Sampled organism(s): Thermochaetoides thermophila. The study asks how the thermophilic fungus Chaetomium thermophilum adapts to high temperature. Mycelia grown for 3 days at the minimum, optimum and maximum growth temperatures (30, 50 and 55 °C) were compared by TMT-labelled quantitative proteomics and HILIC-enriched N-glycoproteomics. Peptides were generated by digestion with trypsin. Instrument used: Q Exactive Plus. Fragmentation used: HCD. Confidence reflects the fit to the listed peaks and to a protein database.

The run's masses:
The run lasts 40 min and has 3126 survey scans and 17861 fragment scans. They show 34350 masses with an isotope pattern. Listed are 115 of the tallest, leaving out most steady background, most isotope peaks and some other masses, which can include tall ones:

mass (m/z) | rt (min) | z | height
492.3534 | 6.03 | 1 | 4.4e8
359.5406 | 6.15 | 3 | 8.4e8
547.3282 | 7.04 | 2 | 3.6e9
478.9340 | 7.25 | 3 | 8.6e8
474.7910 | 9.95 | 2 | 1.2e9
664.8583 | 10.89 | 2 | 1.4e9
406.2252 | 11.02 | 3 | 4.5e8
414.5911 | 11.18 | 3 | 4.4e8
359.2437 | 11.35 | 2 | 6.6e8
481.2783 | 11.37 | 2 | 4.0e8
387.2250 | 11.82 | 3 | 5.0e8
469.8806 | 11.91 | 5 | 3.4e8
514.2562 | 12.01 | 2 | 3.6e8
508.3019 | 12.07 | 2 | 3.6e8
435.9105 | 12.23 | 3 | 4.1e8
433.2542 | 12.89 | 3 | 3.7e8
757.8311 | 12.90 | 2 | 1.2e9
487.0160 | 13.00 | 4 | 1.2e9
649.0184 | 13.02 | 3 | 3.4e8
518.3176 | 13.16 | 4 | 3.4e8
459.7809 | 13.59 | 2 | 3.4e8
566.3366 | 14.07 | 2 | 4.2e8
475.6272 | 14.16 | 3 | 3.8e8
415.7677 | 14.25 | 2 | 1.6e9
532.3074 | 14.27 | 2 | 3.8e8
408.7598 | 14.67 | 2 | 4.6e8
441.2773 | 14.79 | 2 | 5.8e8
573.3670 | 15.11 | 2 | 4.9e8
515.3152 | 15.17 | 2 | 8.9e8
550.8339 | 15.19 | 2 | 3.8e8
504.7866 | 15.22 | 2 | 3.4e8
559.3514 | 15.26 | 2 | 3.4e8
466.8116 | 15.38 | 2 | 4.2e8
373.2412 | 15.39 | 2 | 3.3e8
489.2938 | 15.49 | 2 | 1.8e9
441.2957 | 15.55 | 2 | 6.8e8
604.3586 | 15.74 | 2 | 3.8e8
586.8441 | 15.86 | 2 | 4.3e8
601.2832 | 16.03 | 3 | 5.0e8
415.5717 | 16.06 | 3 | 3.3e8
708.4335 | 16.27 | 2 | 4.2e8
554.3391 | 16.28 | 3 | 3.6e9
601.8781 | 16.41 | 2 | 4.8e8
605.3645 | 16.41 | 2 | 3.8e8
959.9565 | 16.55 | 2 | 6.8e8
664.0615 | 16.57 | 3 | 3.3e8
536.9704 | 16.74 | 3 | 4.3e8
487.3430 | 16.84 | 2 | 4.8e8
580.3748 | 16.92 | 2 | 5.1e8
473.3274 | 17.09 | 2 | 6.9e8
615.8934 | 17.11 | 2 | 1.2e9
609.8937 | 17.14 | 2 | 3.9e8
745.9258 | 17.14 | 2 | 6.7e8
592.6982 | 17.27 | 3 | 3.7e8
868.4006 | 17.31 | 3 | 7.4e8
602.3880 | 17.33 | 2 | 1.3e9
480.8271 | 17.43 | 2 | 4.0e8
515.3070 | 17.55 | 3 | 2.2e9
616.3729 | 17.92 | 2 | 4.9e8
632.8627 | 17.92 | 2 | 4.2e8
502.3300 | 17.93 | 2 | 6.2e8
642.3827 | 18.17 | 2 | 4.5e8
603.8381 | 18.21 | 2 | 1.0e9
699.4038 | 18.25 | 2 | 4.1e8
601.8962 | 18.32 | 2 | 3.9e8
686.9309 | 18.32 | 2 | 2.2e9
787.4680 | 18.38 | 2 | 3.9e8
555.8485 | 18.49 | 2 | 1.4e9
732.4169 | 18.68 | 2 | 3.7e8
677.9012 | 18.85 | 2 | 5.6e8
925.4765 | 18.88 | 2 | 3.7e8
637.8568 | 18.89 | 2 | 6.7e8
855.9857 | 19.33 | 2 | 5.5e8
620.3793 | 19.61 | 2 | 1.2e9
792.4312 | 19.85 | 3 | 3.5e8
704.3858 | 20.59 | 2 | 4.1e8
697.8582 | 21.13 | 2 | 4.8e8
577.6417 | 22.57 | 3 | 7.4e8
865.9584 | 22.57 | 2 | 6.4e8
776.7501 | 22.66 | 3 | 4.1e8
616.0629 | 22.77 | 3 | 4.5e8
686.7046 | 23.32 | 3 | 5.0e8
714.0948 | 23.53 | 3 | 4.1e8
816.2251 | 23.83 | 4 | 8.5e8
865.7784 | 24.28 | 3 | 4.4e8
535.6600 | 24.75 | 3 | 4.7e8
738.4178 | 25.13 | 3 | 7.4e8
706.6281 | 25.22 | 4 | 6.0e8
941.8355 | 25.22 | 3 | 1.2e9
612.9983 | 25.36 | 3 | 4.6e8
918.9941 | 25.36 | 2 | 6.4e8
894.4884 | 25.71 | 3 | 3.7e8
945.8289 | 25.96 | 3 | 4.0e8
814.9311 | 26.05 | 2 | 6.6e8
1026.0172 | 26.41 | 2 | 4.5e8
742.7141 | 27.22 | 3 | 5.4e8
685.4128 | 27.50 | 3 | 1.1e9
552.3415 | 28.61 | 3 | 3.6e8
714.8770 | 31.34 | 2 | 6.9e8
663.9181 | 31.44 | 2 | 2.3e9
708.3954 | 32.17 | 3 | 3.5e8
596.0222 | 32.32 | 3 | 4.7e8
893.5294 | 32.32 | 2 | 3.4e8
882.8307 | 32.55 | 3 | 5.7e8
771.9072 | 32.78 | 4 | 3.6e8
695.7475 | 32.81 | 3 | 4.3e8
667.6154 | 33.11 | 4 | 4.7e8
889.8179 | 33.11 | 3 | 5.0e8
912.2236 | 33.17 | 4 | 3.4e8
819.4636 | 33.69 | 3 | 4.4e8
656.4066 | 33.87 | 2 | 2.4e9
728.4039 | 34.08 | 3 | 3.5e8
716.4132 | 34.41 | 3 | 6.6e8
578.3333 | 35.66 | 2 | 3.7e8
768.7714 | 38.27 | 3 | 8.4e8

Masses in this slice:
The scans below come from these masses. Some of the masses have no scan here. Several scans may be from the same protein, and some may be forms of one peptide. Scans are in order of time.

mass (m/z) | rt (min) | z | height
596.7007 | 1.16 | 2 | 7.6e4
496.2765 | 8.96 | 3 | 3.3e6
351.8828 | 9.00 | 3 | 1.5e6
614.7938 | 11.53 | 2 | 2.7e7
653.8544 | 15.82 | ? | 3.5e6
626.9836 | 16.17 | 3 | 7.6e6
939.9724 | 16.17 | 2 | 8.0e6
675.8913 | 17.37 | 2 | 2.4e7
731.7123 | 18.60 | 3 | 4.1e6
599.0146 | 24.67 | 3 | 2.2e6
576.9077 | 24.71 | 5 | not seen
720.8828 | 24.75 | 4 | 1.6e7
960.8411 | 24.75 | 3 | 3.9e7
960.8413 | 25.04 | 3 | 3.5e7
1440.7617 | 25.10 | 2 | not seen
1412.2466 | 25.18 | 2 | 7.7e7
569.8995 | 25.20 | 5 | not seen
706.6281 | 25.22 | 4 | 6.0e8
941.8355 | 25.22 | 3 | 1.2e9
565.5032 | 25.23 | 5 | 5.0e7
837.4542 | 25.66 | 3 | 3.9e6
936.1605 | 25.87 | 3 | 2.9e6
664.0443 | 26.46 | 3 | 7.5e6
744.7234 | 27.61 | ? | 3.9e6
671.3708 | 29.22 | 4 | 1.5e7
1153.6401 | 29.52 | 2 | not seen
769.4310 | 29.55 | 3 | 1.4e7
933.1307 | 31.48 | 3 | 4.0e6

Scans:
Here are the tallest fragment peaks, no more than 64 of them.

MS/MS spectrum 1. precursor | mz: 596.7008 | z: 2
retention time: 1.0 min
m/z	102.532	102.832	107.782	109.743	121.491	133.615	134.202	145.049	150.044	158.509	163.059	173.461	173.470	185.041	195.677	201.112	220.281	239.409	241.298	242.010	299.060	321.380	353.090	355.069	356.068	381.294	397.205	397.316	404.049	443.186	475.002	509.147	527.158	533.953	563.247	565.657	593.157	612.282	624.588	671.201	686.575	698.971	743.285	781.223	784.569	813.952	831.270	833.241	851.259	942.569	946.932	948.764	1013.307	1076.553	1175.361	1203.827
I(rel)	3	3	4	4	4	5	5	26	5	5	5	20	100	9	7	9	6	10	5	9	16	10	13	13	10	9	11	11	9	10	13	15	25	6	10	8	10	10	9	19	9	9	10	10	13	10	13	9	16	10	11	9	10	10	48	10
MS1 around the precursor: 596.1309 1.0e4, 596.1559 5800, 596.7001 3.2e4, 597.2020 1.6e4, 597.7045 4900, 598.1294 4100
Putative peptide: unidentified

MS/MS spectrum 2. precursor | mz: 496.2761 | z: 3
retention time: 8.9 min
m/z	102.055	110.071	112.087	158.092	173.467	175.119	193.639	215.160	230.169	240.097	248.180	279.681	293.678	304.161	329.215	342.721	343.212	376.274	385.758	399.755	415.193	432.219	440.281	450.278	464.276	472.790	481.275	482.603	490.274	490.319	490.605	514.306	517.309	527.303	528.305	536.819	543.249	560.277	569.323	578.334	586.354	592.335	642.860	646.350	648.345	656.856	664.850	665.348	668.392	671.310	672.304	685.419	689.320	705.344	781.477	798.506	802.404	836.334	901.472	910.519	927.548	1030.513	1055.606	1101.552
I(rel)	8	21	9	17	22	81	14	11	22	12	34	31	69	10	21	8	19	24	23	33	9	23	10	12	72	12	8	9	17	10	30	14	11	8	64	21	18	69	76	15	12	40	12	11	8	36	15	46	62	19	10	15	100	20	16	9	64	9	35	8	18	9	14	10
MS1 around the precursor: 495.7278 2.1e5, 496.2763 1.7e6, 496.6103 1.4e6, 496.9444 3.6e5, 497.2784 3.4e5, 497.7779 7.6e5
Putative peptide: (tmt)-RAEVLEQQER (0.99)
Marked peaks: 102.055 Imm-E; 112.087 Imm-R-NH3; 158.092 y1-NH3; 175.119 y1; 193.639 b1++; 230.169 intact tag; 293.678 b3++; 304.161 y2; 343.212 b4++; 399.755 b5++; 415.193 y3-NH3; 432.219 y3; 440.281 b2-NH3; 464.276 b6++; 490.274 precursor-H2O+++; 490.605 precursor-NH3+++; 528.305 b7++; 543.249 y4-NH3; 560.277 y4; 569.323 b3-NH3; 586.354 b3; 592.335 b8++; 648.345 b9-NH3++; 656.856 b9++; 668.392 b4-NH3; 671.310 y5-H2O; 685.419 b4; 689.320 y5; 781.477 b5-NH3; 798.506 b5; 802.404 y6; 901.472 y7; 910.519 b6-NH3; 927.548 b6; 1030.513 y8; 1055.606 b7; 1101.552 y9

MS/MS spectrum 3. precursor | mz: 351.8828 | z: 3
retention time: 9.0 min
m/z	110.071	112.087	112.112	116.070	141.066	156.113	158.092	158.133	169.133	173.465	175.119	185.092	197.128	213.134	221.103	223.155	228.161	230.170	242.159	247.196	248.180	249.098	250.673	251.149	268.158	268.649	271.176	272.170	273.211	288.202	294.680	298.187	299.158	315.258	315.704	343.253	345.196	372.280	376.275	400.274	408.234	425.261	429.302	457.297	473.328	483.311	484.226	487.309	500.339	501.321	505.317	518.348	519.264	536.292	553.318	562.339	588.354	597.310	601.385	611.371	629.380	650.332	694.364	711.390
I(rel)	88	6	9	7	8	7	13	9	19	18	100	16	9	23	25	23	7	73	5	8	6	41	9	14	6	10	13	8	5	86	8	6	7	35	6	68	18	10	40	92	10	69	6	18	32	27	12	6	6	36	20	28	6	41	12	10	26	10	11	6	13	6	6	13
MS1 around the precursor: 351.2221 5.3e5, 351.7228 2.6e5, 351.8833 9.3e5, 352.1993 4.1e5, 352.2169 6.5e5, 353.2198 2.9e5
Putative peptide: (tmt)-LGTQHIR (0.99)
Marked peaks: 110.071 Imm-H; 112.087 Imm-R-NH3; 158.092 y1-NH3; 175.119 y1; 213.134 y3++; 223.155 internal HI-CO; 230.170 intact tag; 251.149 internal HI; 268.649 y4-NH3++; 271.176 y2-NH3; 288.202 y2; 315.258 a1; 343.253 b1; 372.280 a2; 400.274 b2; 408.234 y3-NH3; 425.261 y3; 473.328 a3; 483.311 b3-H2O; 501.321 b3; 536.292 y4-NH3; 553.318 y4; 601.385 a4; 611.371 b4-H2O; 629.380 b4; 694.364 y6-NH3; 711.390 y6

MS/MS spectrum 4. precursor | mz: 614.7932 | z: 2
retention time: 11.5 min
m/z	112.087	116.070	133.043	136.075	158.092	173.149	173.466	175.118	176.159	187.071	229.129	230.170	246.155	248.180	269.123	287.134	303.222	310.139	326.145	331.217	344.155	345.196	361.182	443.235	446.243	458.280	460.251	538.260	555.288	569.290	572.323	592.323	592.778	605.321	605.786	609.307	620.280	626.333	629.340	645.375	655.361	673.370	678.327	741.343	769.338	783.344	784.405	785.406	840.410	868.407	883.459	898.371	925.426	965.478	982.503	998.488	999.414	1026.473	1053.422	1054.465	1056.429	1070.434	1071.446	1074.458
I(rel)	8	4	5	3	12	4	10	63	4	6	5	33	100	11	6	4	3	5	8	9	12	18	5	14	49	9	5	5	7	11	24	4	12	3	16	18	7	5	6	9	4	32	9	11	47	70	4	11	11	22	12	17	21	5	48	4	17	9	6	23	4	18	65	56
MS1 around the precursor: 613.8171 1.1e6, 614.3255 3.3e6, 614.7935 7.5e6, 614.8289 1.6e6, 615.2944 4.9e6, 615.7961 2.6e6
Putative peptide: (tmt)-TDYC(cam)VGER (0.99)
Marked peaks: 112.087 Imm-R-NH3; 133.043 Imm-C(cam); 136.075 Imm-Y; 158.092 y1-NH3; 175.118 y1; 230.170 intact tag; 287.134 y2-NH3; 303.222 a1; 331.217 b1; 344.155 y3-NH3; 361.182 y3; 446.243 b2; 460.251 y4; 605.786 precursor-H2O++; 609.307 b3; 620.280 y5; 741.343 a4; 769.338 b4; 783.344 y6; 840.410 a5; 868.407 b5; 898.371 y7; 925.426 b6; 1026.473 a7; 1054.465 b7
Looks chimeric with: (tmt)-DLNTPPDAR/2 at m/z 614.33, with 246.155 y2; 458.280 b2; 555.288 y5; 572.323 b3; 673.370 b4; 883.459 y8; 982.503 b7

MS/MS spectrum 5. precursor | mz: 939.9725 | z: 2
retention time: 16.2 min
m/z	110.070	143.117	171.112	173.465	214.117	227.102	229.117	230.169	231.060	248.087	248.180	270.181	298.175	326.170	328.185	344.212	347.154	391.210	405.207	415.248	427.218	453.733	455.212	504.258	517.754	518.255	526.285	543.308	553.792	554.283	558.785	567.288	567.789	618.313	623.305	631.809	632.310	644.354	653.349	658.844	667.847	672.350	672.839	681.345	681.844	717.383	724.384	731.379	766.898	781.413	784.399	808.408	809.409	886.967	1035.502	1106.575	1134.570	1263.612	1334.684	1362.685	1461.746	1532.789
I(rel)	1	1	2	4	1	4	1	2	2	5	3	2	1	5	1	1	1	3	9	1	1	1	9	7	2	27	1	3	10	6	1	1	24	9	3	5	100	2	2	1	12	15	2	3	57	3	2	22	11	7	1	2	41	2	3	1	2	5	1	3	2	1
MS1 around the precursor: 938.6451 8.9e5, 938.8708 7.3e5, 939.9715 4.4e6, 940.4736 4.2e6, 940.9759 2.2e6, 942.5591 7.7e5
Putative peptide: (tmt)-NAQEHPEVEVVAVND (0.99)
Marked peaks: 110.070 Imm-H; 143.117 internal VA-CO; 171.112 internal VA; 214.117 internal VN; 227.102 internal PE; 229.117 internal EV; 230.169 intact tag; 231.060 y2-NH3; 248.087 y2; 270.181 internal VVA; 326.170 internal PEV; 328.185 internal VEV; 344.212 b1; 347.154 y3; 415.248 b2; 455.212 internal PEVE; 518.255 b7++; 526.285 b3-NH3; 543.308 b3; 554.283 internal PEVEV; 558.785 b8-H2O++; 567.789 b8++; 623.305 b9-H2O++; 632.310 b9++; 644.354 a4; 653.349 internal PEVEVV; 672.350 b4; 672.839 b10-H2O++; 681.844 b10++; 731.379 b11++; 766.898 b12++; 781.413 a5; 809.409 b5; 1035.502 b7; 1106.575 a8; 1134.570 b8; 1263.612 b9; 1334.684 a10; 1362.685 b10; 1461.746 b11; 1532.789 b12

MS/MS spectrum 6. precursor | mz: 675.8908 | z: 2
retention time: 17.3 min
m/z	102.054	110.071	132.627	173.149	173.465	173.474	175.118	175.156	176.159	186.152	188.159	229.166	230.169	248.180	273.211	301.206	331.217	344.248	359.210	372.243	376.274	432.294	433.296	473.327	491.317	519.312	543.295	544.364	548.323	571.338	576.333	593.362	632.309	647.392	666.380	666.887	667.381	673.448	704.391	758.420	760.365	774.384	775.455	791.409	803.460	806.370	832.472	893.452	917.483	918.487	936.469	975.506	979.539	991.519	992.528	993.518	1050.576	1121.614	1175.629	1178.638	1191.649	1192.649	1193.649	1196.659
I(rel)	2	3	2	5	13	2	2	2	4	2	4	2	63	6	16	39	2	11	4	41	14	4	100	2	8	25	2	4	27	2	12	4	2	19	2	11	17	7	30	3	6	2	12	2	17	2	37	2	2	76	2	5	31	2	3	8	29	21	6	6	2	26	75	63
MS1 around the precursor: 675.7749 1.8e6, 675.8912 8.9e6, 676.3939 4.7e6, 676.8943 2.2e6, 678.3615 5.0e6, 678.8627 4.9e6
Putative peptide: (tmt)-AAFGQVDGK(tmt) (0.99)
Marked peaks: 230.169 intact tag; 273.211 a1; 301.206 b1; 344.248 a2; 372.243 b2; 376.274 y1; 433.296 y2; 491.317 a3; 519.312 b3; 548.323 y3; 576.333 b4; 647.392 y4; 666.887 precursor-H2O++; 667.381 precursor-NH3++; 704.391 b5; 758.420 y5-NH3; 775.455 y5; 803.460 b6; 832.472 y6; 918.487 b7; 975.506 b8; 979.539 y7; 1050.576 y8

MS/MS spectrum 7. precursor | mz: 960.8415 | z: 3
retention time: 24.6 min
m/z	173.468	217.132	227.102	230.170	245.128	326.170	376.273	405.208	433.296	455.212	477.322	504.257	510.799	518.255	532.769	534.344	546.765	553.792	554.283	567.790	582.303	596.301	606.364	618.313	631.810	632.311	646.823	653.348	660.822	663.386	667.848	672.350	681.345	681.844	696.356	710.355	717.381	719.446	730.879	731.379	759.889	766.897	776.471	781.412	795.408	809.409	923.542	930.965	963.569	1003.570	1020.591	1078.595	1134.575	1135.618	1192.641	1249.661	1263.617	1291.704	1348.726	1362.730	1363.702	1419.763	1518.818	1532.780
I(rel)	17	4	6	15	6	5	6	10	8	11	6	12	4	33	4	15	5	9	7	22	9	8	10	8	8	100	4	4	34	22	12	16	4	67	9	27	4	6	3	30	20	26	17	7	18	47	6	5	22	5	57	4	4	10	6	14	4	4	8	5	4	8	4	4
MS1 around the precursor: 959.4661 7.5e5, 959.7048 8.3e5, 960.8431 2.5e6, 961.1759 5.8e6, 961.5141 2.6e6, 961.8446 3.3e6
Compared with scan 5, the neutral mass is about 1001.57 Da heavier. Shared peaks include scan 5's b8, b8++, b9, b9++, b10++, b11++, b12 and b12++. Moved by the same mass: scan 5's y2 to 1249.661 (y8 here), y3 to 1348.726 (y9 here).
Putative peptide: (tmt)-NAQEHPEVEVVAVNDPFIE(cam)TK(tmt) (0.70)
Marked peaks: 217.132 internal PF-CO; 227.102 internal PE; 230.170 intact tag; 245.128 internal PF; 326.170 internal PEV; 376.273 y1; 405.208 b5++; 455.212 internal PEVE; 477.322 y2; 510.799 y6++; 518.255 b7++; 554.283 internal PEVEV; 567.790 b8++; 632.311 b9++; 653.348 internal PEVEVV; 663.386 y3; 672.350 b4; 681.844 b10++; 731.379 b11++; 766.897 b12++; 776.471 y4; 781.412 a5; 809.409 b5; 923.542 y5; 930.965 b15++; 1003.570 y6-NH3; 1020.591 y6; 1134.575 b8; 1135.618 y7; 1249.661 y8; 1263.617 b9; 1348.726 y9; 1419.763 y10; 1532.780 b12

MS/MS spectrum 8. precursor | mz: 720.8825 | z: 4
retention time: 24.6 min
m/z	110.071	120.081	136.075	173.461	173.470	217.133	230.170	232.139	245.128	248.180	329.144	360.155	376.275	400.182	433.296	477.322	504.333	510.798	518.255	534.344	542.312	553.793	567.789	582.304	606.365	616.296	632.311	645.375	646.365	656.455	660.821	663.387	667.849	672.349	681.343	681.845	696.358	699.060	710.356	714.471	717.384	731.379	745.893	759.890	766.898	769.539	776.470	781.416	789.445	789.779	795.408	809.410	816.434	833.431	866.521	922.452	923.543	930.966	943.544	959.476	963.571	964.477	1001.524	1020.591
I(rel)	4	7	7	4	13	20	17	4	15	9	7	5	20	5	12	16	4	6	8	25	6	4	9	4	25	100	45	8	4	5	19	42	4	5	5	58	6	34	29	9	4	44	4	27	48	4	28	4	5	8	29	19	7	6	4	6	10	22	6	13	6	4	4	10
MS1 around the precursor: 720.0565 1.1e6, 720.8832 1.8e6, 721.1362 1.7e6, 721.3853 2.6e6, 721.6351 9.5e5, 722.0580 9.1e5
Relative to scan 5, the neutral mass is about 1001.57 Da heavier. The peaks in common include that scan's b4, b5, b7++, b8++, b9++, b10++, b11++ and b12++.
Putative peptide: (tmt)-NAQEHPEVEVVAVNDPFIE(cam)TK(tmt) (0.75)
Marked peaks: 110.071 Imm-H; 120.081 Imm-F; 217.133 internal PF-CO; 230.170 intact tag; 245.128 internal PF; 329.144 internal AQE; 360.155 internal DPF; 376.275 y1; 400.182 internal AVND; 477.322 y2; 510.798 y6++; 518.255 b7++; 567.789 b8++; 632.311 b9++; 645.375 y3-H2O; 646.365 y3-NH3; 663.387 y3; 672.349 b4; 681.845 b10++; 731.379 b11++; 766.898 b12++; 776.470 y4; 781.416 a5; 809.410 b5; 816.434 b13++; 922.452 b15-NH3++; 923.543 y5; 930.966 b15++; 1020.591 y6

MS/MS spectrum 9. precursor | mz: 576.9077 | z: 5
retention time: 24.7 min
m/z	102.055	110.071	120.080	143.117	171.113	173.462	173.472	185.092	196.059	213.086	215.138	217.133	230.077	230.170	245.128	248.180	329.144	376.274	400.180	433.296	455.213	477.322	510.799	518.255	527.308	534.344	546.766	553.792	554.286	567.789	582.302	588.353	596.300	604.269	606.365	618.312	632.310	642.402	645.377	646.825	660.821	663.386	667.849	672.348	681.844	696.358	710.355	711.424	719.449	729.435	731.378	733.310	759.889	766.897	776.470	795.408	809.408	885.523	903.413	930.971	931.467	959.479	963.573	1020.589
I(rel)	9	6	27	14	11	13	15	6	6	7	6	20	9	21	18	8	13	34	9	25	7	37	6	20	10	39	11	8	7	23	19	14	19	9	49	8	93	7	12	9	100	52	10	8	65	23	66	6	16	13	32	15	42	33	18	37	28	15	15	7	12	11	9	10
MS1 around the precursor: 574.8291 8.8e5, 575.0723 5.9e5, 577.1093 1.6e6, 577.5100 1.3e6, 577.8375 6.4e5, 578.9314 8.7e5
Putative peptide: (tmt)-NAQEHPEVEVVAVNDPFIE(cam)TK(tmt) (0.40) / (tmt)-NAQEHPEVE(cam)VVAVNDPFIETK(tmt) (0.10) / (tmt)-NAQEHPE(cam)VEVVAVNDPFIETK(tmt) (0.10) / (tmt)-NAQEHPEVEVVAVND(cam)PFIETK(tmt) (0.05)
These differ only in where the modification sits.
Marked peaks for the first candidate: 102.055 Imm-E; 110.071 Imm-H; 120.080 Imm-F; 230.170 intact tag; 329.144 internal AQE; 376.274 y1; 400.180 internal AVND; 455.213 internal PEVE; 477.322 y2; 510.799 y6++; 518.255 b7++; 567.789 b8++; 632.310 b9++; 645.377 y3-H2O; 663.386 y3; 672.348 b4; 681.844 b10++; 731.378 b11++; 766.897 b12++; 776.470 y4; 809.408 b5; 930.971 b15++; 931.467 b15++ isotope; 1020.589 y6

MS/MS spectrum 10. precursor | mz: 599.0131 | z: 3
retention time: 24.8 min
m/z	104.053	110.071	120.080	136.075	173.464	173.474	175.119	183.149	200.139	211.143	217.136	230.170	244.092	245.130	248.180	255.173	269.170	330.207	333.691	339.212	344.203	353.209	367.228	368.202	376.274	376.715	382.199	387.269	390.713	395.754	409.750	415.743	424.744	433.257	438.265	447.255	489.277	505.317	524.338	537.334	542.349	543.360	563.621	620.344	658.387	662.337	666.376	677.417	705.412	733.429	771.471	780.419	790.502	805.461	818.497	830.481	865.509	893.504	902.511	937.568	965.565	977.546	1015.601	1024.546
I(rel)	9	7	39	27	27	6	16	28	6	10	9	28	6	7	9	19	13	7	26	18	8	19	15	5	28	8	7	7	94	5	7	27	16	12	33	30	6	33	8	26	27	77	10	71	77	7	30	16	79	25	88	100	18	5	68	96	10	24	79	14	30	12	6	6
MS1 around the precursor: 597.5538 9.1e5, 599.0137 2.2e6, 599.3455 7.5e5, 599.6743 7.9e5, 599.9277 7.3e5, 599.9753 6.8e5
Putative peptide: (tmt)-HAVENIMLN(deam)GVVIR (0.90)
Marked peaks: 104.053 Imm-M; 110.071 Imm-H; 175.119 y1; 217.136 internal IM-CO; 230.170 intact tag; 244.092 internal EN; 245.130 internal IM; 269.170 b3++; 333.691 b4++; 367.228 b1; 382.199 b5-NH3++; 387.269 y3; 390.713 b5++; 438.265 b2; 447.255 b6++; 537.334 b3; 543.360 y5; 658.387 y6; 666.376 b4; 771.471 y7; 780.419 b5; 865.509 a6; 893.504 b6; 902.511 y8; 1015.601 y9; 1024.546 b7

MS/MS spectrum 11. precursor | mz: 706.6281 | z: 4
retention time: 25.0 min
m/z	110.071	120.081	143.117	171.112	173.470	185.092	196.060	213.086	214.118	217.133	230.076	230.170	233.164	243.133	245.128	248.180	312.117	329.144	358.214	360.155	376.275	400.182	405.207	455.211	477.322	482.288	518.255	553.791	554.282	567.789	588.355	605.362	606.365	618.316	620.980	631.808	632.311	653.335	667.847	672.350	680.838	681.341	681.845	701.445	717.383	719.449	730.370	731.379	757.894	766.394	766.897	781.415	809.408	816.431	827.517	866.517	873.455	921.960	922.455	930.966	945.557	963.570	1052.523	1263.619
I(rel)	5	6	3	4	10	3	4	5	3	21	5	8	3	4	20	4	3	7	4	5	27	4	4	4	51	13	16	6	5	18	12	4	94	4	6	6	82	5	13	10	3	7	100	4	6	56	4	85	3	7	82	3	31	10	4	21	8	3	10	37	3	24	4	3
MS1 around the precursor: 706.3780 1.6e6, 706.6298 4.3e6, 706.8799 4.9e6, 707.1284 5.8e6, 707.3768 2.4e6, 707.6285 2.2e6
Relative to scan 5, the neutral mass is about 944.55 Da heavier. The peaks in common include scan 5's b5, b7++, b8++, b9, b9++, b10++, b11++ and b12++.
Putative peptide: (tmt)-NAQEHPEVEVVAVNDPFIETK(tmt) (0.99)
Marked peaks: 110.071 Imm-H; 120.081 Imm-F; 143.117 internal VA-CO; 171.112 internal VA; 185.092 internal DP-CO; 213.086 internal DP; 214.118 internal VN; 217.133 internal PF-CO; 230.076 internal ND; 230.170 intact tag; 243.133 internal IE; 245.128 internal PF; 329.144 internal AQE; 358.214 internal PFI; 360.155 internal DPF; 376.275 y1; 400.182 internal AVND; 405.207 b5++; 455.211 internal PEVE; 477.322 y2; 482.288 y6++; 518.255 b7++; 554.282 internal PEVEV; 567.789 b8++; 588.355 y3-H2O; 606.365 y3; 632.311 b9++; 672.350 b4; 681.845 b10++; 701.445 y4-H2O; 719.449 y4; 731.379 b11++; 757.894 b12-H2O++; 766.897 b12++; 781.415 a5; 809.408 b5; 816.431 b13++; 866.517 y5; 873.455 b14++; 921.960 b15-H2O++; 922.455 b15-NH3++; 930.966 b15++; 945.557 y6-H2O; 963.570 y6; 1263.619 b9

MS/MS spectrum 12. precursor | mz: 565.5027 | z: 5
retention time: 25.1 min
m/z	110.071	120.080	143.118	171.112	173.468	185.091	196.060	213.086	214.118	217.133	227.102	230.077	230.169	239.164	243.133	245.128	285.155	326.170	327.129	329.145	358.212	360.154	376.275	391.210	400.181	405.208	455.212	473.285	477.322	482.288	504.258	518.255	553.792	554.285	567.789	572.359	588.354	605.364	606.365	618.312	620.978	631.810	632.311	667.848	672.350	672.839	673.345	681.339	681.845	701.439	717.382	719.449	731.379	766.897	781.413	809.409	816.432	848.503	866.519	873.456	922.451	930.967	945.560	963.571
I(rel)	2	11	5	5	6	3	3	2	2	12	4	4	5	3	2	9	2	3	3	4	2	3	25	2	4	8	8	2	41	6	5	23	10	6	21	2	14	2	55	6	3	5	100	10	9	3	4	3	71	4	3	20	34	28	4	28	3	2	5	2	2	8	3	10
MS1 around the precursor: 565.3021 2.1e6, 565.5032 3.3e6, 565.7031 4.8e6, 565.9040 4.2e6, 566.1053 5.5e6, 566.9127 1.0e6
Same neutral mass as scan 11, in a different charge state and at about the same time. Shared peaks include that scan's b15++, y1, y2, y3, y4, y5, y6 and y6++.
Putative peptide: (tmt)-NAQEHPEVEVVAVNDPFIETK(tmt) (0.99)
Marked peaks: 110.071 Imm-H; 120.080 Imm-F; 143.118 internal VA-CO; 171.112 internal VA; 185.091 internal DP-CO; 213.086 internal DP; 214.118 internal VN; 217.133 internal PF-CO; 227.102 internal PE; 230.077 internal ND; 230.169 intact tag; 239.164 y2++; 243.133 internal IE; 245.128 internal PF; 285.155 internal AVN; 326.170 internal PEV; 327.129 internal NDP; 329.145 internal AQE; 358.212 internal PFI; 360.154 internal DPF; 376.275 y1; 400.181 internal AVND; 405.208 b5++; 455.212 internal PEVE; 473.285 y6-H2O++; 477.322 y2; 482.288 y6++; 518.255 b7++; 567.789 b8++; 588.354 y3-H2O; 606.365 y3; 632.311 b9++; 672.350 b4; 672.839 b10-H2O++; 673.345 b10-H2O++ isotope; 681.845 b10++; 701.439 y4-H2O; 719.449 y4; 731.379 b11++; 766.897 b12++; 781.413 a5; 809.409 b5; 816.432 b13++; 848.503 y5-H2O; 866.519 y5; 873.456 b14++; 922.451 b15-NH3++; 930.967 b15++; 945.560 y6-H2O; 963.571 y6

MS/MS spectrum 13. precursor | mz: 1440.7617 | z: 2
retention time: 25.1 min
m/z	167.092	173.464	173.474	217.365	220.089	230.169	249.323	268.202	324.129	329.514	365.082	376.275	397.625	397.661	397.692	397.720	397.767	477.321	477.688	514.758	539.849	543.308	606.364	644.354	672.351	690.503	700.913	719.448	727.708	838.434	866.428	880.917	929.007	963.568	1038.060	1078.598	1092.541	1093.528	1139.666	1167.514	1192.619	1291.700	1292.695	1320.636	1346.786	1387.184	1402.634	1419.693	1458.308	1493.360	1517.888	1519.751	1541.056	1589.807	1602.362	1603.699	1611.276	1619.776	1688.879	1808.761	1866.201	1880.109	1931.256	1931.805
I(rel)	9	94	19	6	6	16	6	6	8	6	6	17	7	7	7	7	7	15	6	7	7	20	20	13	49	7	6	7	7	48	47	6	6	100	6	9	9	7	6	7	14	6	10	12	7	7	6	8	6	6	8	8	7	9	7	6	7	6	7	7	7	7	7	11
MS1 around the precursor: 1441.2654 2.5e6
Relative to scan 11, this peptide measures about 57.03 Da heavier. Recurring here: scan 11's b4, y1, y2, y3, y4 and y6. Moved by the same mass: scan 11's b5 to 866.428, b9 to 1320.636.
Putative peptide: (tmt)-NAQEH(cam)PEVEVVAVNDPFIETK(tmt) (0.75)
Marked peaks: 230.169 intact tag; 324.129 internal EH(cam); 376.275 y1; 477.321 y2; 543.308 b3; 606.364 y3; 644.354 a4; 672.351 b4; 719.448 y4; 838.434 a5; 866.428 b5; 963.568 y6; 1078.598 y7; 1291.700 y9; 1292.695 y9 isotope; 1320.636 b9; 1419.693 b10; 1589.807 b12; 1688.879 b13

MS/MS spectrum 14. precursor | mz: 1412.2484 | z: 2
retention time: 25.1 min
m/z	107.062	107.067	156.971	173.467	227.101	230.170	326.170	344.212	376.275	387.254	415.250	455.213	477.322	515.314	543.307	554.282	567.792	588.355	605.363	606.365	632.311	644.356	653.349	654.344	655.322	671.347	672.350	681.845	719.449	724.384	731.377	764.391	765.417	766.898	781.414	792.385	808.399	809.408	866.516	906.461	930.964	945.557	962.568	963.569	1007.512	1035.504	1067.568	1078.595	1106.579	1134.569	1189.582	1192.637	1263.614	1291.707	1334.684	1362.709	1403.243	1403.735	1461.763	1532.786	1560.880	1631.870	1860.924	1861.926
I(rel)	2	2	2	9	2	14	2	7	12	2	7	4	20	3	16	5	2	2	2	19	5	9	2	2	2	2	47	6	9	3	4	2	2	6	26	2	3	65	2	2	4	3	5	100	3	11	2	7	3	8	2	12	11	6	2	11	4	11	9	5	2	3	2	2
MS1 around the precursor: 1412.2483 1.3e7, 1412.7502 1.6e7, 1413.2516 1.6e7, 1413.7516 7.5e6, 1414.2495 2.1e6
The same neutral mass as scan 11, in a different charge state and at about the same time. The peaks in common include scan 11's b12++, b15++, y1, y2, y3, y4, y5 and y6.
Putative peptide: (tmt)-NAQEHPEVEVVAVNDPFIETK(tmt) (0.99)
Marked peaks: 227.101 internal PE; 230.170 intact tag; 326.170 internal PEV; 344.212 b1; 376.275 y1; 387.254 a2; 415.250 b2; 455.213 internal PEVE; 477.322 y2; 515.314 a3; 543.307 b3; 554.282 internal PEVEV; 588.355 y3-H2O; 606.365 y3; 644.356 a4; 653.349 internal PEVEVV; 654.344 b4-H2O; 655.322 b4-NH3; 672.350 b4; 681.845 b10++; 719.449 y4; 731.377 b11++; 766.898 b12++; 781.414 a5; 792.385 b5-NH3; 809.408 b5; 866.516 y5; 906.461 b6; 930.964 b15++; 945.557 y6-H2O; 963.569 y6; 1007.512 a7; 1035.504 b7; 1067.568 y17-H2O++; 1078.595 y7; 1106.579 a8; 1134.569 b8; 1192.637 y8; 1263.614 b9; 1291.707 y9; 1403.243 precursor-H2O++; 1403.735 precursor-NH3++; 1461.763 b11; 1532.786 b12; 1560.880 y12; 1860.924 b15; 1861.926 b15 isotope

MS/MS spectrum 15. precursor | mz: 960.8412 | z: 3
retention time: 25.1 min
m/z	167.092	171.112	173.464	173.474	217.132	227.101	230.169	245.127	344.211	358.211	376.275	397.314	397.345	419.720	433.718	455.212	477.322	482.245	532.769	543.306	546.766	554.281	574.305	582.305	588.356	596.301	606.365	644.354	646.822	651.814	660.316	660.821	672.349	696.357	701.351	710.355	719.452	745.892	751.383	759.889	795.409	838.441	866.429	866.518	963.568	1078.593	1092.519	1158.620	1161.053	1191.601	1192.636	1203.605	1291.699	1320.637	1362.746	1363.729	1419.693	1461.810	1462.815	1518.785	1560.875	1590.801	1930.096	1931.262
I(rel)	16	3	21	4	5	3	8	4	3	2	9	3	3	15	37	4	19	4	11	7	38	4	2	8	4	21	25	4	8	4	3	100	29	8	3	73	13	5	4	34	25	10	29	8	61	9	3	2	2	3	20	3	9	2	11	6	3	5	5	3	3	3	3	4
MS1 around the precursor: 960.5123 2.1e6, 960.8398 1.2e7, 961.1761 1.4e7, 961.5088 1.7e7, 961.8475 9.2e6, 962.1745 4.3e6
Relative to scan 11, this peptide measures about 57.02 Da heavier. The peaks in common include scan 11's b4, y1, y2, y3, y4, y5 and y6. Shifted by that mass, divided by the ion's charge: scan 11's b5 to 866.429, b5++ to 433.718, b7++ to 546.766, b8++ to 596.301, b9 to 1320.637.
Putative peptide: (tmt)-NAQEH(cam)PEVEVVAVNDPFIETK(tmt) (0.90)
Marked peaks: 171.112 internal VA; 217.132 internal PF-CO; 227.101 internal PE; 230.169 intact tag; 245.127 internal PF; 344.211 b1; 358.211 internal PFI; 376.275 y1; 433.718 b5++; 455.212 internal PEVE; 477.322 y2; 482.245 b6++; 543.306 b3; 546.766 b7++; 554.281 internal PEVEV; 588.356 y3-H2O; 596.301 b8++; 606.365 y3; 644.354 a4; 651.814 b9-H2O++; 660.821 b9++; 672.349 b4; 701.351 b10-H2O++; 710.355 b10++; 719.452 y4; 751.383 b11-NH3++; 759.889 b11++; 795.409 b12++; 866.429 b5; 866.518 y5; 963.568 y6; 1078.593 y7; 1092.519 b7; 1191.601 b8; 1192.636 y8; 1291.699 y9; 1320.637 b9; 1362.746 y10; 1419.693 b10; 1461.810 y11; 1462.815 y11 isotope; 1518.785 b11; 1560.875 y12

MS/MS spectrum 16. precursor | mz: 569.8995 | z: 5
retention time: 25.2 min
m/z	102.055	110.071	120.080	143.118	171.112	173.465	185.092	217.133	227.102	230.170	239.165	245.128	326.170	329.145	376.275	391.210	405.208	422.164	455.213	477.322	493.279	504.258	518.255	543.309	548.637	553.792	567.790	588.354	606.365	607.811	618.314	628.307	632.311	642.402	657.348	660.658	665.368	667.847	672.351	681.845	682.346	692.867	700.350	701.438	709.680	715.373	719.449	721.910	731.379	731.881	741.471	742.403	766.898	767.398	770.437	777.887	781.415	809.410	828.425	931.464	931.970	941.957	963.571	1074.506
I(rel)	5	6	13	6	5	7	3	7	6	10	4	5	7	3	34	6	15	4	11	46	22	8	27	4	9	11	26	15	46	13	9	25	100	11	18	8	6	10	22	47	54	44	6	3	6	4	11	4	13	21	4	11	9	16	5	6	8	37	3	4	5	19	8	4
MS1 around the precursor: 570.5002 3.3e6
Against scan 11, the neutral mass is about 21.98 Da heavier. Shared peaks include scan 11's b10++, b11++, b12++, y1, y2, y3, y4 and y6. Moved by the same mass, divided by the ion's charge: scan 11's b15++ to 941.957.
Putative peptide: (tmt)-NAQEHPEVEVVAVNDPFIETK(tmt) with a sodium ion in place of a proton (+21.982 Da); the site is not settled (0.90)
Marked peaks: 102.055 Imm-E; 110.071 Imm-H; 120.080 Imm-F; 143.118 internal VA-CO; 171.112 internal VA; 217.133 internal PF-CO; 227.102 internal PE; 230.170 intact tag; 239.165 y2++; 245.128 internal PF; 326.170 internal PEV; 329.145 internal AQE; 376.275 y1; 405.208 b5++; 422.164 internal AVND(na); 455.213 internal PEVE; 477.322 y2; 518.255 b7++; 543.309 b3; 567.790 b8++; 588.354 y3-H2O; 606.365 y3; 607.811 y8++; 632.311 b9++; 657.348 y9++; 672.351 b4; 681.845 b10++; 682.346 b10++ isotope; 692.867 y10++; 701.438 y4-H2O; 719.449 y4; 731.379 b11++; 731.881 b11++ isotope; 742.403 y11++; 766.898 b12++; 767.398 b12++ isotope; 781.415 a5; 809.410 b5; 941.957 b15++; 963.571 y6

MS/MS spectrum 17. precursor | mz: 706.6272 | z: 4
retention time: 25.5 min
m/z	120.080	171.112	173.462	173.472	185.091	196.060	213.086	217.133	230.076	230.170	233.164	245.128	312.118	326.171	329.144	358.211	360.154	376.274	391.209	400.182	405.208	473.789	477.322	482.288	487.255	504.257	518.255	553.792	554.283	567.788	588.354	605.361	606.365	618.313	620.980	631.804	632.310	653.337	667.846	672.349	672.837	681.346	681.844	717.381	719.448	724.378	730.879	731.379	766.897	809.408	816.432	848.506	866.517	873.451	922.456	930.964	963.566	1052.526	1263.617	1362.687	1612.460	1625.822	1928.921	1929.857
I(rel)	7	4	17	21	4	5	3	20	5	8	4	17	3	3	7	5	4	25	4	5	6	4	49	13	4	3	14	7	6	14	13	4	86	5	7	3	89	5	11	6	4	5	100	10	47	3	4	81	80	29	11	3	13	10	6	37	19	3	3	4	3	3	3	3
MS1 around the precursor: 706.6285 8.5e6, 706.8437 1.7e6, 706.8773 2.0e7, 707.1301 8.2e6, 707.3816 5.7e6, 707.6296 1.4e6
The same neutral mass as scan 14, at another charge and at about the same time. The peaks in common include that scan's b12++, b15++, y1, y2, y3, y4, y5 and y6.
Putative peptide: (tmt)-NAQEHPEVEVVAVNDPFIETK(tmt) (0.99)
Marked peaks: 120.080 Imm-F; 171.112 internal VA; 185.091 internal DP-CO; 213.086 internal DP; 217.133 internal PF-CO; 230.076 internal ND; 230.170 intact tag; 245.128 internal PF; 326.171 internal PEV; 329.144 internal AQE; 358.211 internal PFI; 360.154 internal DPF; 376.274 y1; 400.182 internal AVND; 405.208 b5++; 477.322 y2; 482.288 y6++; 487.255 internal PFIE; 518.255 b7++; 554.283 internal PEVEV; 567.788 b8++; 588.354 y3-H2O; 606.365 y3; 632.310 b9++; 672.349 b4; 672.837 b10-H2O++; 681.844 b10++; 719.448 y4; 731.379 b11++; 766.897 b12++; 809.408 b5; 816.432 b13++; 848.506 y5-H2O; 866.517 y5; 873.451 b14++; 922.456 b15-NH3++; 930.964 b15++; 963.566 y6; 1263.617 b9; 1362.687 b10

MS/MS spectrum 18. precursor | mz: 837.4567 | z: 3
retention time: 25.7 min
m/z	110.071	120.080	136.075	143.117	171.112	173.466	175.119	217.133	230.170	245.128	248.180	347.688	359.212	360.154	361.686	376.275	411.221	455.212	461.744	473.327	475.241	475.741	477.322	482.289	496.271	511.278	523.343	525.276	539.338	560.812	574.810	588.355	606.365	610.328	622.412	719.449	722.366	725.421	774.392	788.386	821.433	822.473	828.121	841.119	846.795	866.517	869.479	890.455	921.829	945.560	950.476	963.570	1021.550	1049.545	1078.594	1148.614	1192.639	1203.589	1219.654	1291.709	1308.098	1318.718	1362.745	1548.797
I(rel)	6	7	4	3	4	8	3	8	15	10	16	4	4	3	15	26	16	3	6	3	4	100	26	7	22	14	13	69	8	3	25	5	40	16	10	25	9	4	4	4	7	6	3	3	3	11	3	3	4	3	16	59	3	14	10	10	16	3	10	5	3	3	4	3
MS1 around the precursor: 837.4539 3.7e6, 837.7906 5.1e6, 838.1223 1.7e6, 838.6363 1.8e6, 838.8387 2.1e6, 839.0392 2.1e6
Compared with scan 12, the neutral mass is about 313.13 Da lighter. Recurring here: that scan's y1, y2, y3, y4, y5, y6 and y6++. Shifted by that mass, divided by the ion's charge: that scan's b4 to 359.212 (b1 here), b5 to 496.271 (b2 here), b7++ to 361.686 (b4++ here), b8++ to 411.221 (b5++ here), b9++ to 475.741 (b6++ here).
Putative peptide: (tmt)-EHPEVEVVAVNDPFIETK(tmt) (0.99)
Marked peaks: 110.071 Imm-H; 120.080 Imm-F; 143.117 internal VA-CO; 171.112 internal VA; 217.133 internal PF-CO; 230.170 intact tag; 245.128 internal PF; 359.212 b1; 360.154 internal DPF; 361.686 b4++; 376.275 y1; 411.221 b5++; 455.212 internal PEVE; 475.741 b6++; 477.322 y2; 482.289 y6++; 496.271 b2; 525.276 b7++; 574.810 b8++; 588.355 y3-H2O; 606.365 y3; 610.328 b9++; 719.449 y4; 722.366 b4; 774.392 b12++; 821.433 b5; 866.517 y5; 945.560 y6-H2O; 950.476 b6; 963.570 y6; 1021.550 a7; 1049.545 b7; 1078.594 y7; 1148.614 b8; 1192.639 y8; 1219.654 b9; 1291.709 y9; 1318.718 b10; 1362.745 y10

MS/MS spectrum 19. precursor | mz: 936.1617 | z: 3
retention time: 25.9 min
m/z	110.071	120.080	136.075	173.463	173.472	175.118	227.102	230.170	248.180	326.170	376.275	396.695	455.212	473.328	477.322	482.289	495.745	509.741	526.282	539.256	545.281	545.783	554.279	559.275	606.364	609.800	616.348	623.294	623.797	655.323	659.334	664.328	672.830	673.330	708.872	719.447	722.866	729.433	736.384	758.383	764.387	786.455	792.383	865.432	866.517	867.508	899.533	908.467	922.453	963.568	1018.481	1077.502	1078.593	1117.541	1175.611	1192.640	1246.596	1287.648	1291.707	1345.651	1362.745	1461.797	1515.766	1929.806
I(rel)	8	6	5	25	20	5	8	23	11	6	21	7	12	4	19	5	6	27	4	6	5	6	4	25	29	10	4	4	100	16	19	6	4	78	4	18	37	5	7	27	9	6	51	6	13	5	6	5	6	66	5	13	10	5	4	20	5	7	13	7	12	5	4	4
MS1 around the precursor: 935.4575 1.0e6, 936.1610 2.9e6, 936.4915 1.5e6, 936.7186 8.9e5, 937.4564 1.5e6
Putative peptide: (tmt)-NAQ(-nh3)EHPEVEVVAVNDPFIETK(tmt) (0.40) / (tmt)-N(-nh3)AQEHPEVEVVAVNDPFIETK(tmt) (0.35)
These differ only in where the modification sits.
Marked peaks for the first candidate: 110.071 Imm-H; 120.080 Imm-F; 227.102 internal PE; 230.170 intact tag; 326.170 internal PEV; 376.275 y1; 396.695 b5++; 455.212 internal PEVE; 477.322 y2; 482.289 y6++; 509.741 b7++; 526.282 b3; 554.279 internal PEVEV; 559.275 b8++; 606.364 y3; 623.797 b9++; 655.323 b4; 664.328 b10-H2O++; 673.330 b10++; 719.447 y4; 722.866 b11++; 758.383 b12++; 764.387 a5; 792.383 b5; 866.517 y5; 922.453 b15++; 963.568 y6; 1018.481 b7; 1078.593 y7; 1117.541 b8; 1175.611 y8-NH3; 1192.640 y8; 1246.596 b9; 1291.707 y9; 1345.651 b10; 1362.745 y10; 1515.766 b12

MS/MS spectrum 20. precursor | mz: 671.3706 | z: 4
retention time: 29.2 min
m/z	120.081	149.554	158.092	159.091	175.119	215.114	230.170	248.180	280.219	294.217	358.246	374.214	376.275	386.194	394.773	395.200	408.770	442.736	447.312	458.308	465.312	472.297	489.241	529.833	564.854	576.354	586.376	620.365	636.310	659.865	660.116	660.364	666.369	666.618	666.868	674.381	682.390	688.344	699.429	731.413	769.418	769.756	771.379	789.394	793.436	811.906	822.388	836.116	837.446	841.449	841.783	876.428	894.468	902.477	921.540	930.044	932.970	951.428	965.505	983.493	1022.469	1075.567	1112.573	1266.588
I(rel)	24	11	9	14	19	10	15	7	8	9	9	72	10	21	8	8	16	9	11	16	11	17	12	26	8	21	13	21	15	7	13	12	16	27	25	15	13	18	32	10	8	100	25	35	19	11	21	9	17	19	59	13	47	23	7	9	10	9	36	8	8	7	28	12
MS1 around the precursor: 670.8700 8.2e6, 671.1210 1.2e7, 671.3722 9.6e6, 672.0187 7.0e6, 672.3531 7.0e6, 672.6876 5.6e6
Putative peptide: (tmt)-K(tmt)QTIEISRPFAEWFDAAGR selected as M+2 (0.99)
Marked peaks: 120.081 Imm-F; 158.092 y1-NH3; 159.091 Imm-W; 175.119 y1; 215.114 y2-NH3; 230.170 intact tag; 294.217 b1++; 358.246 b2++; 374.214 y4; 408.770 b3++; 465.312 b4++; 472.297 b8+++; 489.241 y5; 529.833 b5++; 586.376 b6++; 620.365 b12+++; 636.310 y6; 666.369 precursor-H2O++++; 666.618 precursor-NH3++++; 666.868 precursor-NH3++++ isotope; 682.390 b13+++; 699.429 b8-NH3++; 731.413 b14+++; 769.756 b15+++; 793.436 b16+++; 811.906 y14++; 822.388 y7; 836.116 b18+++; 876.428 y15++; 930.044 b12++; 932.970 y16++; 951.428 y8; 983.493 y17++; 1022.469 y9; 1266.588 y11

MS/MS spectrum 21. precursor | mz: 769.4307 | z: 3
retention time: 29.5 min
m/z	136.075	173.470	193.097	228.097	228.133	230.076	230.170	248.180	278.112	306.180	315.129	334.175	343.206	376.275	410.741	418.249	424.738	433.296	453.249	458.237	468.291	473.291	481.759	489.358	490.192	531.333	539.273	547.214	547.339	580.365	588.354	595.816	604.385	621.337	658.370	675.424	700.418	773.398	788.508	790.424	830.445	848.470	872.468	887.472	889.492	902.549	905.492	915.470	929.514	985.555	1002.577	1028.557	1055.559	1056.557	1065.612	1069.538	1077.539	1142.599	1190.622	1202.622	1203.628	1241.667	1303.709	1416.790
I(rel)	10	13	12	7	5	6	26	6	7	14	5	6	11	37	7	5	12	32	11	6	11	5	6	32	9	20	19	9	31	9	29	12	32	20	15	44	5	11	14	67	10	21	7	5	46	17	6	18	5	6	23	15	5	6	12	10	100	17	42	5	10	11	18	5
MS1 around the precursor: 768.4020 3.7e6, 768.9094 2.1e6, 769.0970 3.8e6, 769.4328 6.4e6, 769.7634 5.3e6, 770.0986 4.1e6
Putative peptide: (ac)-ANSQDK(tmt)INVYNLADLK(tmt) (0.99)
Marked peaks: 136.075 Imm-Y; 228.097 b2; 230.170 intact tag; 315.129 b3; 376.275 y1; 458.237 b6++; 489.358 y2; 604.385 y3; 621.337 b9++; 675.424 y4; 700.418 internal DK(tmt)IN; 788.508 y5; 887.472 a6; 902.549 y6; 915.470 b6; 1028.557 b7; 1065.612 y7; 1142.599 b8; 1241.667 b9
Looks chimeric with: (tmt)-STLGPYGGDLLLVDQNGK(tmt)/3 at m/z 769.10, with 418.249 b2; 433.296 y2; 531.333 b3; 547.339 y3; 588.354 b4; 790.424 y5; 848.470 b6; 889.492 y6; 905.492 b7; 1002.577 y7; 1077.539 b9; 1190.622 b10; 1303.709 b11; 1416.790 b12

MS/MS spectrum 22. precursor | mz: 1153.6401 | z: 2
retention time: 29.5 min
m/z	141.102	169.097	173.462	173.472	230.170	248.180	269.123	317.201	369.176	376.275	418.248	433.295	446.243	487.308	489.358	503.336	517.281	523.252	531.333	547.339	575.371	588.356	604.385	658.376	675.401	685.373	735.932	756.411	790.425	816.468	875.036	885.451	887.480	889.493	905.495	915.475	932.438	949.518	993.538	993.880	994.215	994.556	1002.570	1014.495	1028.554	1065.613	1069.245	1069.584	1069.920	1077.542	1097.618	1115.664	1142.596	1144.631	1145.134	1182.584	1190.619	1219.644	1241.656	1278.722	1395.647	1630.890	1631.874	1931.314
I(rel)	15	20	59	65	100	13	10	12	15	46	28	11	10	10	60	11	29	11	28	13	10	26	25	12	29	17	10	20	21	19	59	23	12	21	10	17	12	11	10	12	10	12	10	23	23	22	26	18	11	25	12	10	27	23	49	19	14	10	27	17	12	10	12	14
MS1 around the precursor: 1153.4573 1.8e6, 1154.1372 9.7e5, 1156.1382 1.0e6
The same neutral mass as scan 21, at another charge and at about the same time. Recurring here: scan 21's b6, b7, b8, b9, y1, y2, y3 and y7.
Putative peptide: (ac)-ANSQDK(tmt)INVYNLADLK(tmt) (0.95)
Marked peaks: 230.170 intact tag; 376.275 y1; 489.358 y2; 604.385 y3; 875.036 y11++; 887.480 a6; 915.475 b6; 1028.554 b7; 1065.613 y7; 1142.596 b8; 1144.631 precursor-H2O++; 1145.134 precursor-NH3++; 1241.656 b9; 1278.722 y9
Looks chimeric with: (tmt)-STLGPYGGDLLLVDQNGK(tmt)/2 at m/z 1153.14, with 418.248 b2; 433.295 y2; 531.333 b3; 547.339 y3; 588.356 b4; 675.401 y4; 790.425 y5; 889.493 y6; 905.495 b7; 1002.570 y7; 1077.542 b9; 1115.664 y8; 1190.619 b10; 1630.890 b14

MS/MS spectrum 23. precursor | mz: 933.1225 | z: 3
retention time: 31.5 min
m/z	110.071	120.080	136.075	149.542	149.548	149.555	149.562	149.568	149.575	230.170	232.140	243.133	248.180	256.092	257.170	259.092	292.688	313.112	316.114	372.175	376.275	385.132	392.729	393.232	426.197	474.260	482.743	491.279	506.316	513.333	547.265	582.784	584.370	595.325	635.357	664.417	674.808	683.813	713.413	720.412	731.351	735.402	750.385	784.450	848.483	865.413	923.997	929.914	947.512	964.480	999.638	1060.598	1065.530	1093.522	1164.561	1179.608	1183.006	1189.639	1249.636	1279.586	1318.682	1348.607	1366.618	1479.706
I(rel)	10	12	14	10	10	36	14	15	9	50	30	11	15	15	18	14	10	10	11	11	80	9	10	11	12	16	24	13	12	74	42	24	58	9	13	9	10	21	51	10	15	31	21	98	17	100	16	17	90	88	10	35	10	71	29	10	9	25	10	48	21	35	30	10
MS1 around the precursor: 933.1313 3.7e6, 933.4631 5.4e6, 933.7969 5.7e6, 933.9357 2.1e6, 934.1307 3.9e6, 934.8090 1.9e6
Putative peptide: (tmt)-YIEDDVEADSLEELYAEAHK(tmt) (0.90)
Marked peaks: 110.071 Imm-H; 136.075 Imm-Y; 230.170 intact tag; 243.133 internal IE; 257.170 y2++; 259.092 internal EE; 292.688 y3++; 316.114 internal EAD; 372.175 internal LEE; 376.275 y1; 392.729 y5++; 393.232 b1; 474.260 y6++; 506.316 b2; 513.333 y2; 584.370 y3; 595.325 y8++; 635.357 b3; 713.413 y4; 750.385 b4; 784.450 y5; 865.413 b5; 947.512 y6; 964.480 b6; 1060.598 y7; 1065.530 a7; 1093.522 b7; 1164.561 b8; 1189.639 y8; 1279.586 b9; 1318.682 y9; 1348.607 b10-H2O; 1366.618 b10; 1479.706 b11

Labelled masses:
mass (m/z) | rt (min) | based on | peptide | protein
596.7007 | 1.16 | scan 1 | not assigned | -
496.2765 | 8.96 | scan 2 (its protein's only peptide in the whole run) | (tmt)-RAEVLEQQER | FAM50A/XAP5 C-terminal domain-containing protein (G0S4U5) (rests on one peptide)
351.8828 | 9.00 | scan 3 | (tmt)-LGTQHIR | POM152
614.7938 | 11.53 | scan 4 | (tmt)-TDYC(cam)VGER | POM152
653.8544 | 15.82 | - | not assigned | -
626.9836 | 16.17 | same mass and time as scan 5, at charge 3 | (tmt)-NAQEHPEVEVVAVND | Glyceraldehyde-3-phosphate dehydrogenase (G0RXZ8)
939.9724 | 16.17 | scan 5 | (tmt)-NAQEHPEVEVVAVND | Glyceraldehyde-3-phosphate dehydrogenase (G0RXZ8)
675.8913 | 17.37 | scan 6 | (tmt)-AAFGQVDGK(tmt) | POM152
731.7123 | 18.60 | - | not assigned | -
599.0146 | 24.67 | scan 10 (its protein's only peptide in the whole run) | (tmt)-HAVENIMLN(deam)GVVIR | Ketoreductase domain-containing protein (G0SHZ1) (rests on one peptide)
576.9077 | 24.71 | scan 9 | (tmt)-NAQEHPEVEVVAVNDPFIE(cam)TK(tmt) (only a guess) | Glyceraldehyde-3-phosphate dehydrogenase (G0RXZ8), if the peptide is right
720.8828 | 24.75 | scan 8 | (tmt)-NAQEHPEVEVVAVNDPFIE(cam)TK(tmt) (uncertain) | Glyceraldehyde-3-phosphate dehydrogenase (G0RXZ8), if the peptide is right
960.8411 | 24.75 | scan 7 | (tmt)-NAQEHPEVEVVAVNDPFIE(cam)TK(tmt) (uncertain) | Glyceraldehyde-3-phosphate dehydrogenase (G0RXZ8), if the peptide is right
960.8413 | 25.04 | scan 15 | (tmt)-NAQEH(cam)PEVEVVAVNDPFIETK(tmt) | Glyceraldehyde-3-phosphate dehydrogenase (G0RXZ8)
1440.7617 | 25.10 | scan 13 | (tmt)-NAQEH(cam)PEVEVVAVNDPFIETK(tmt) (uncertain) | Glyceraldehyde-3-phosphate dehydrogenase (G0RXZ8), if the peptide is right
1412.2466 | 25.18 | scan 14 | (tmt)-NAQEHPEVEVVAVNDPFIETK(tmt) | Glyceraldehyde-3-phosphate dehydrogenase (G0RXZ8)
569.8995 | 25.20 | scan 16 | (tmt)-NAQEHPEVEVVAVNDPFIETK(tmt) and a sodium ion in place of a proton (+21.982 Da), position not fixed by the fragments | Glyceraldehyde-3-phosphate dehydrogenase (G0RXZ8)
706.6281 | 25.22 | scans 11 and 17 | (tmt)-NAQEHPEVEVVAVNDPFIETK(tmt) | Glyceraldehyde-3-phosphate dehydrogenase (G0RXZ8)
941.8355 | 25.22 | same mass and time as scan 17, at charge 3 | (tmt)-NAQEHPEVEVVAVNDPFIETK(tmt) | Glyceraldehyde-3-phosphate dehydrogenase (G0RXZ8)
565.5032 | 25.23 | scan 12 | (tmt)-NAQEHPEVEVVAVNDPFIETK(tmt) | Glyceraldehyde-3-phosphate dehydrogenase (G0RXZ8)
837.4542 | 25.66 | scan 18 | (tmt)-EHPEVEVVAVNDPFIETK(tmt) | Glyceraldehyde-3-phosphate dehydrogenase (G0RXZ8)
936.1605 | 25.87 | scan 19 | (tmt)-NAQ(-nh3)EHPEVEVVAVNDPFIETK(tmt) (only a guess) | Glyceraldehyde-3-phosphate dehydrogenase (G0RXZ8), if the peptide is right
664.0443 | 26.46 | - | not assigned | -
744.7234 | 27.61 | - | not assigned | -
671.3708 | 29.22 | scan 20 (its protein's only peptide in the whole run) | (tmt)-K(tmt)QTIEISRPFAEWFDAAGR selected as M+2 | Signal peptidase complex subunit 2 (G0S091) (rests on one peptide)
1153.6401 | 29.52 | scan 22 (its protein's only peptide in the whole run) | (ac)-ANSQDK(tmt)INVYNLADLK(tmt) | Signal peptidase complex subunit 2 (G0S091) (rests on one peptide)
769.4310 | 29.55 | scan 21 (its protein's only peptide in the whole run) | (ac)-ANSQDK(tmt)INVYNLADLK(tmt) | Signal peptidase complex subunit 2 (G0S091) (rests on one peptide)
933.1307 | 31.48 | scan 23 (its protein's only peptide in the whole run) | (tmt)-YIEDDVEADSLEELYAEAHK(tmt) | HT_0063640 (rests on one peptide)

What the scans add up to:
- Scans 3, 4 and 6: 3 peptides of Nucleoporin POM152 (POM152, G0SB44, Chaetomium thermophilum). These scans cover residues 763-771, 1044-1050 and 1089-1096 of its 1270 residues.
- Scans 5, 11, 12, 14, 15, 16, 17 and 18: 3 peptides of Glyceraldehyde-3-phosphate dehydrogenase (CTHT_0004880, G0RXZ8, Chaetomium thermophilum). These scans cover residues 20-40 of its 338 residues. Scans 7, 8, 9, 13 and 19 may belong here too.
- Scans 20, 21 and 22: 2 peptides of Signal peptidase complex subunit 2 (CTHT_0009190, G0S091, Chaetomium thermophilum). These scans cover residues 2-17 and 139-157 of its 235 residues.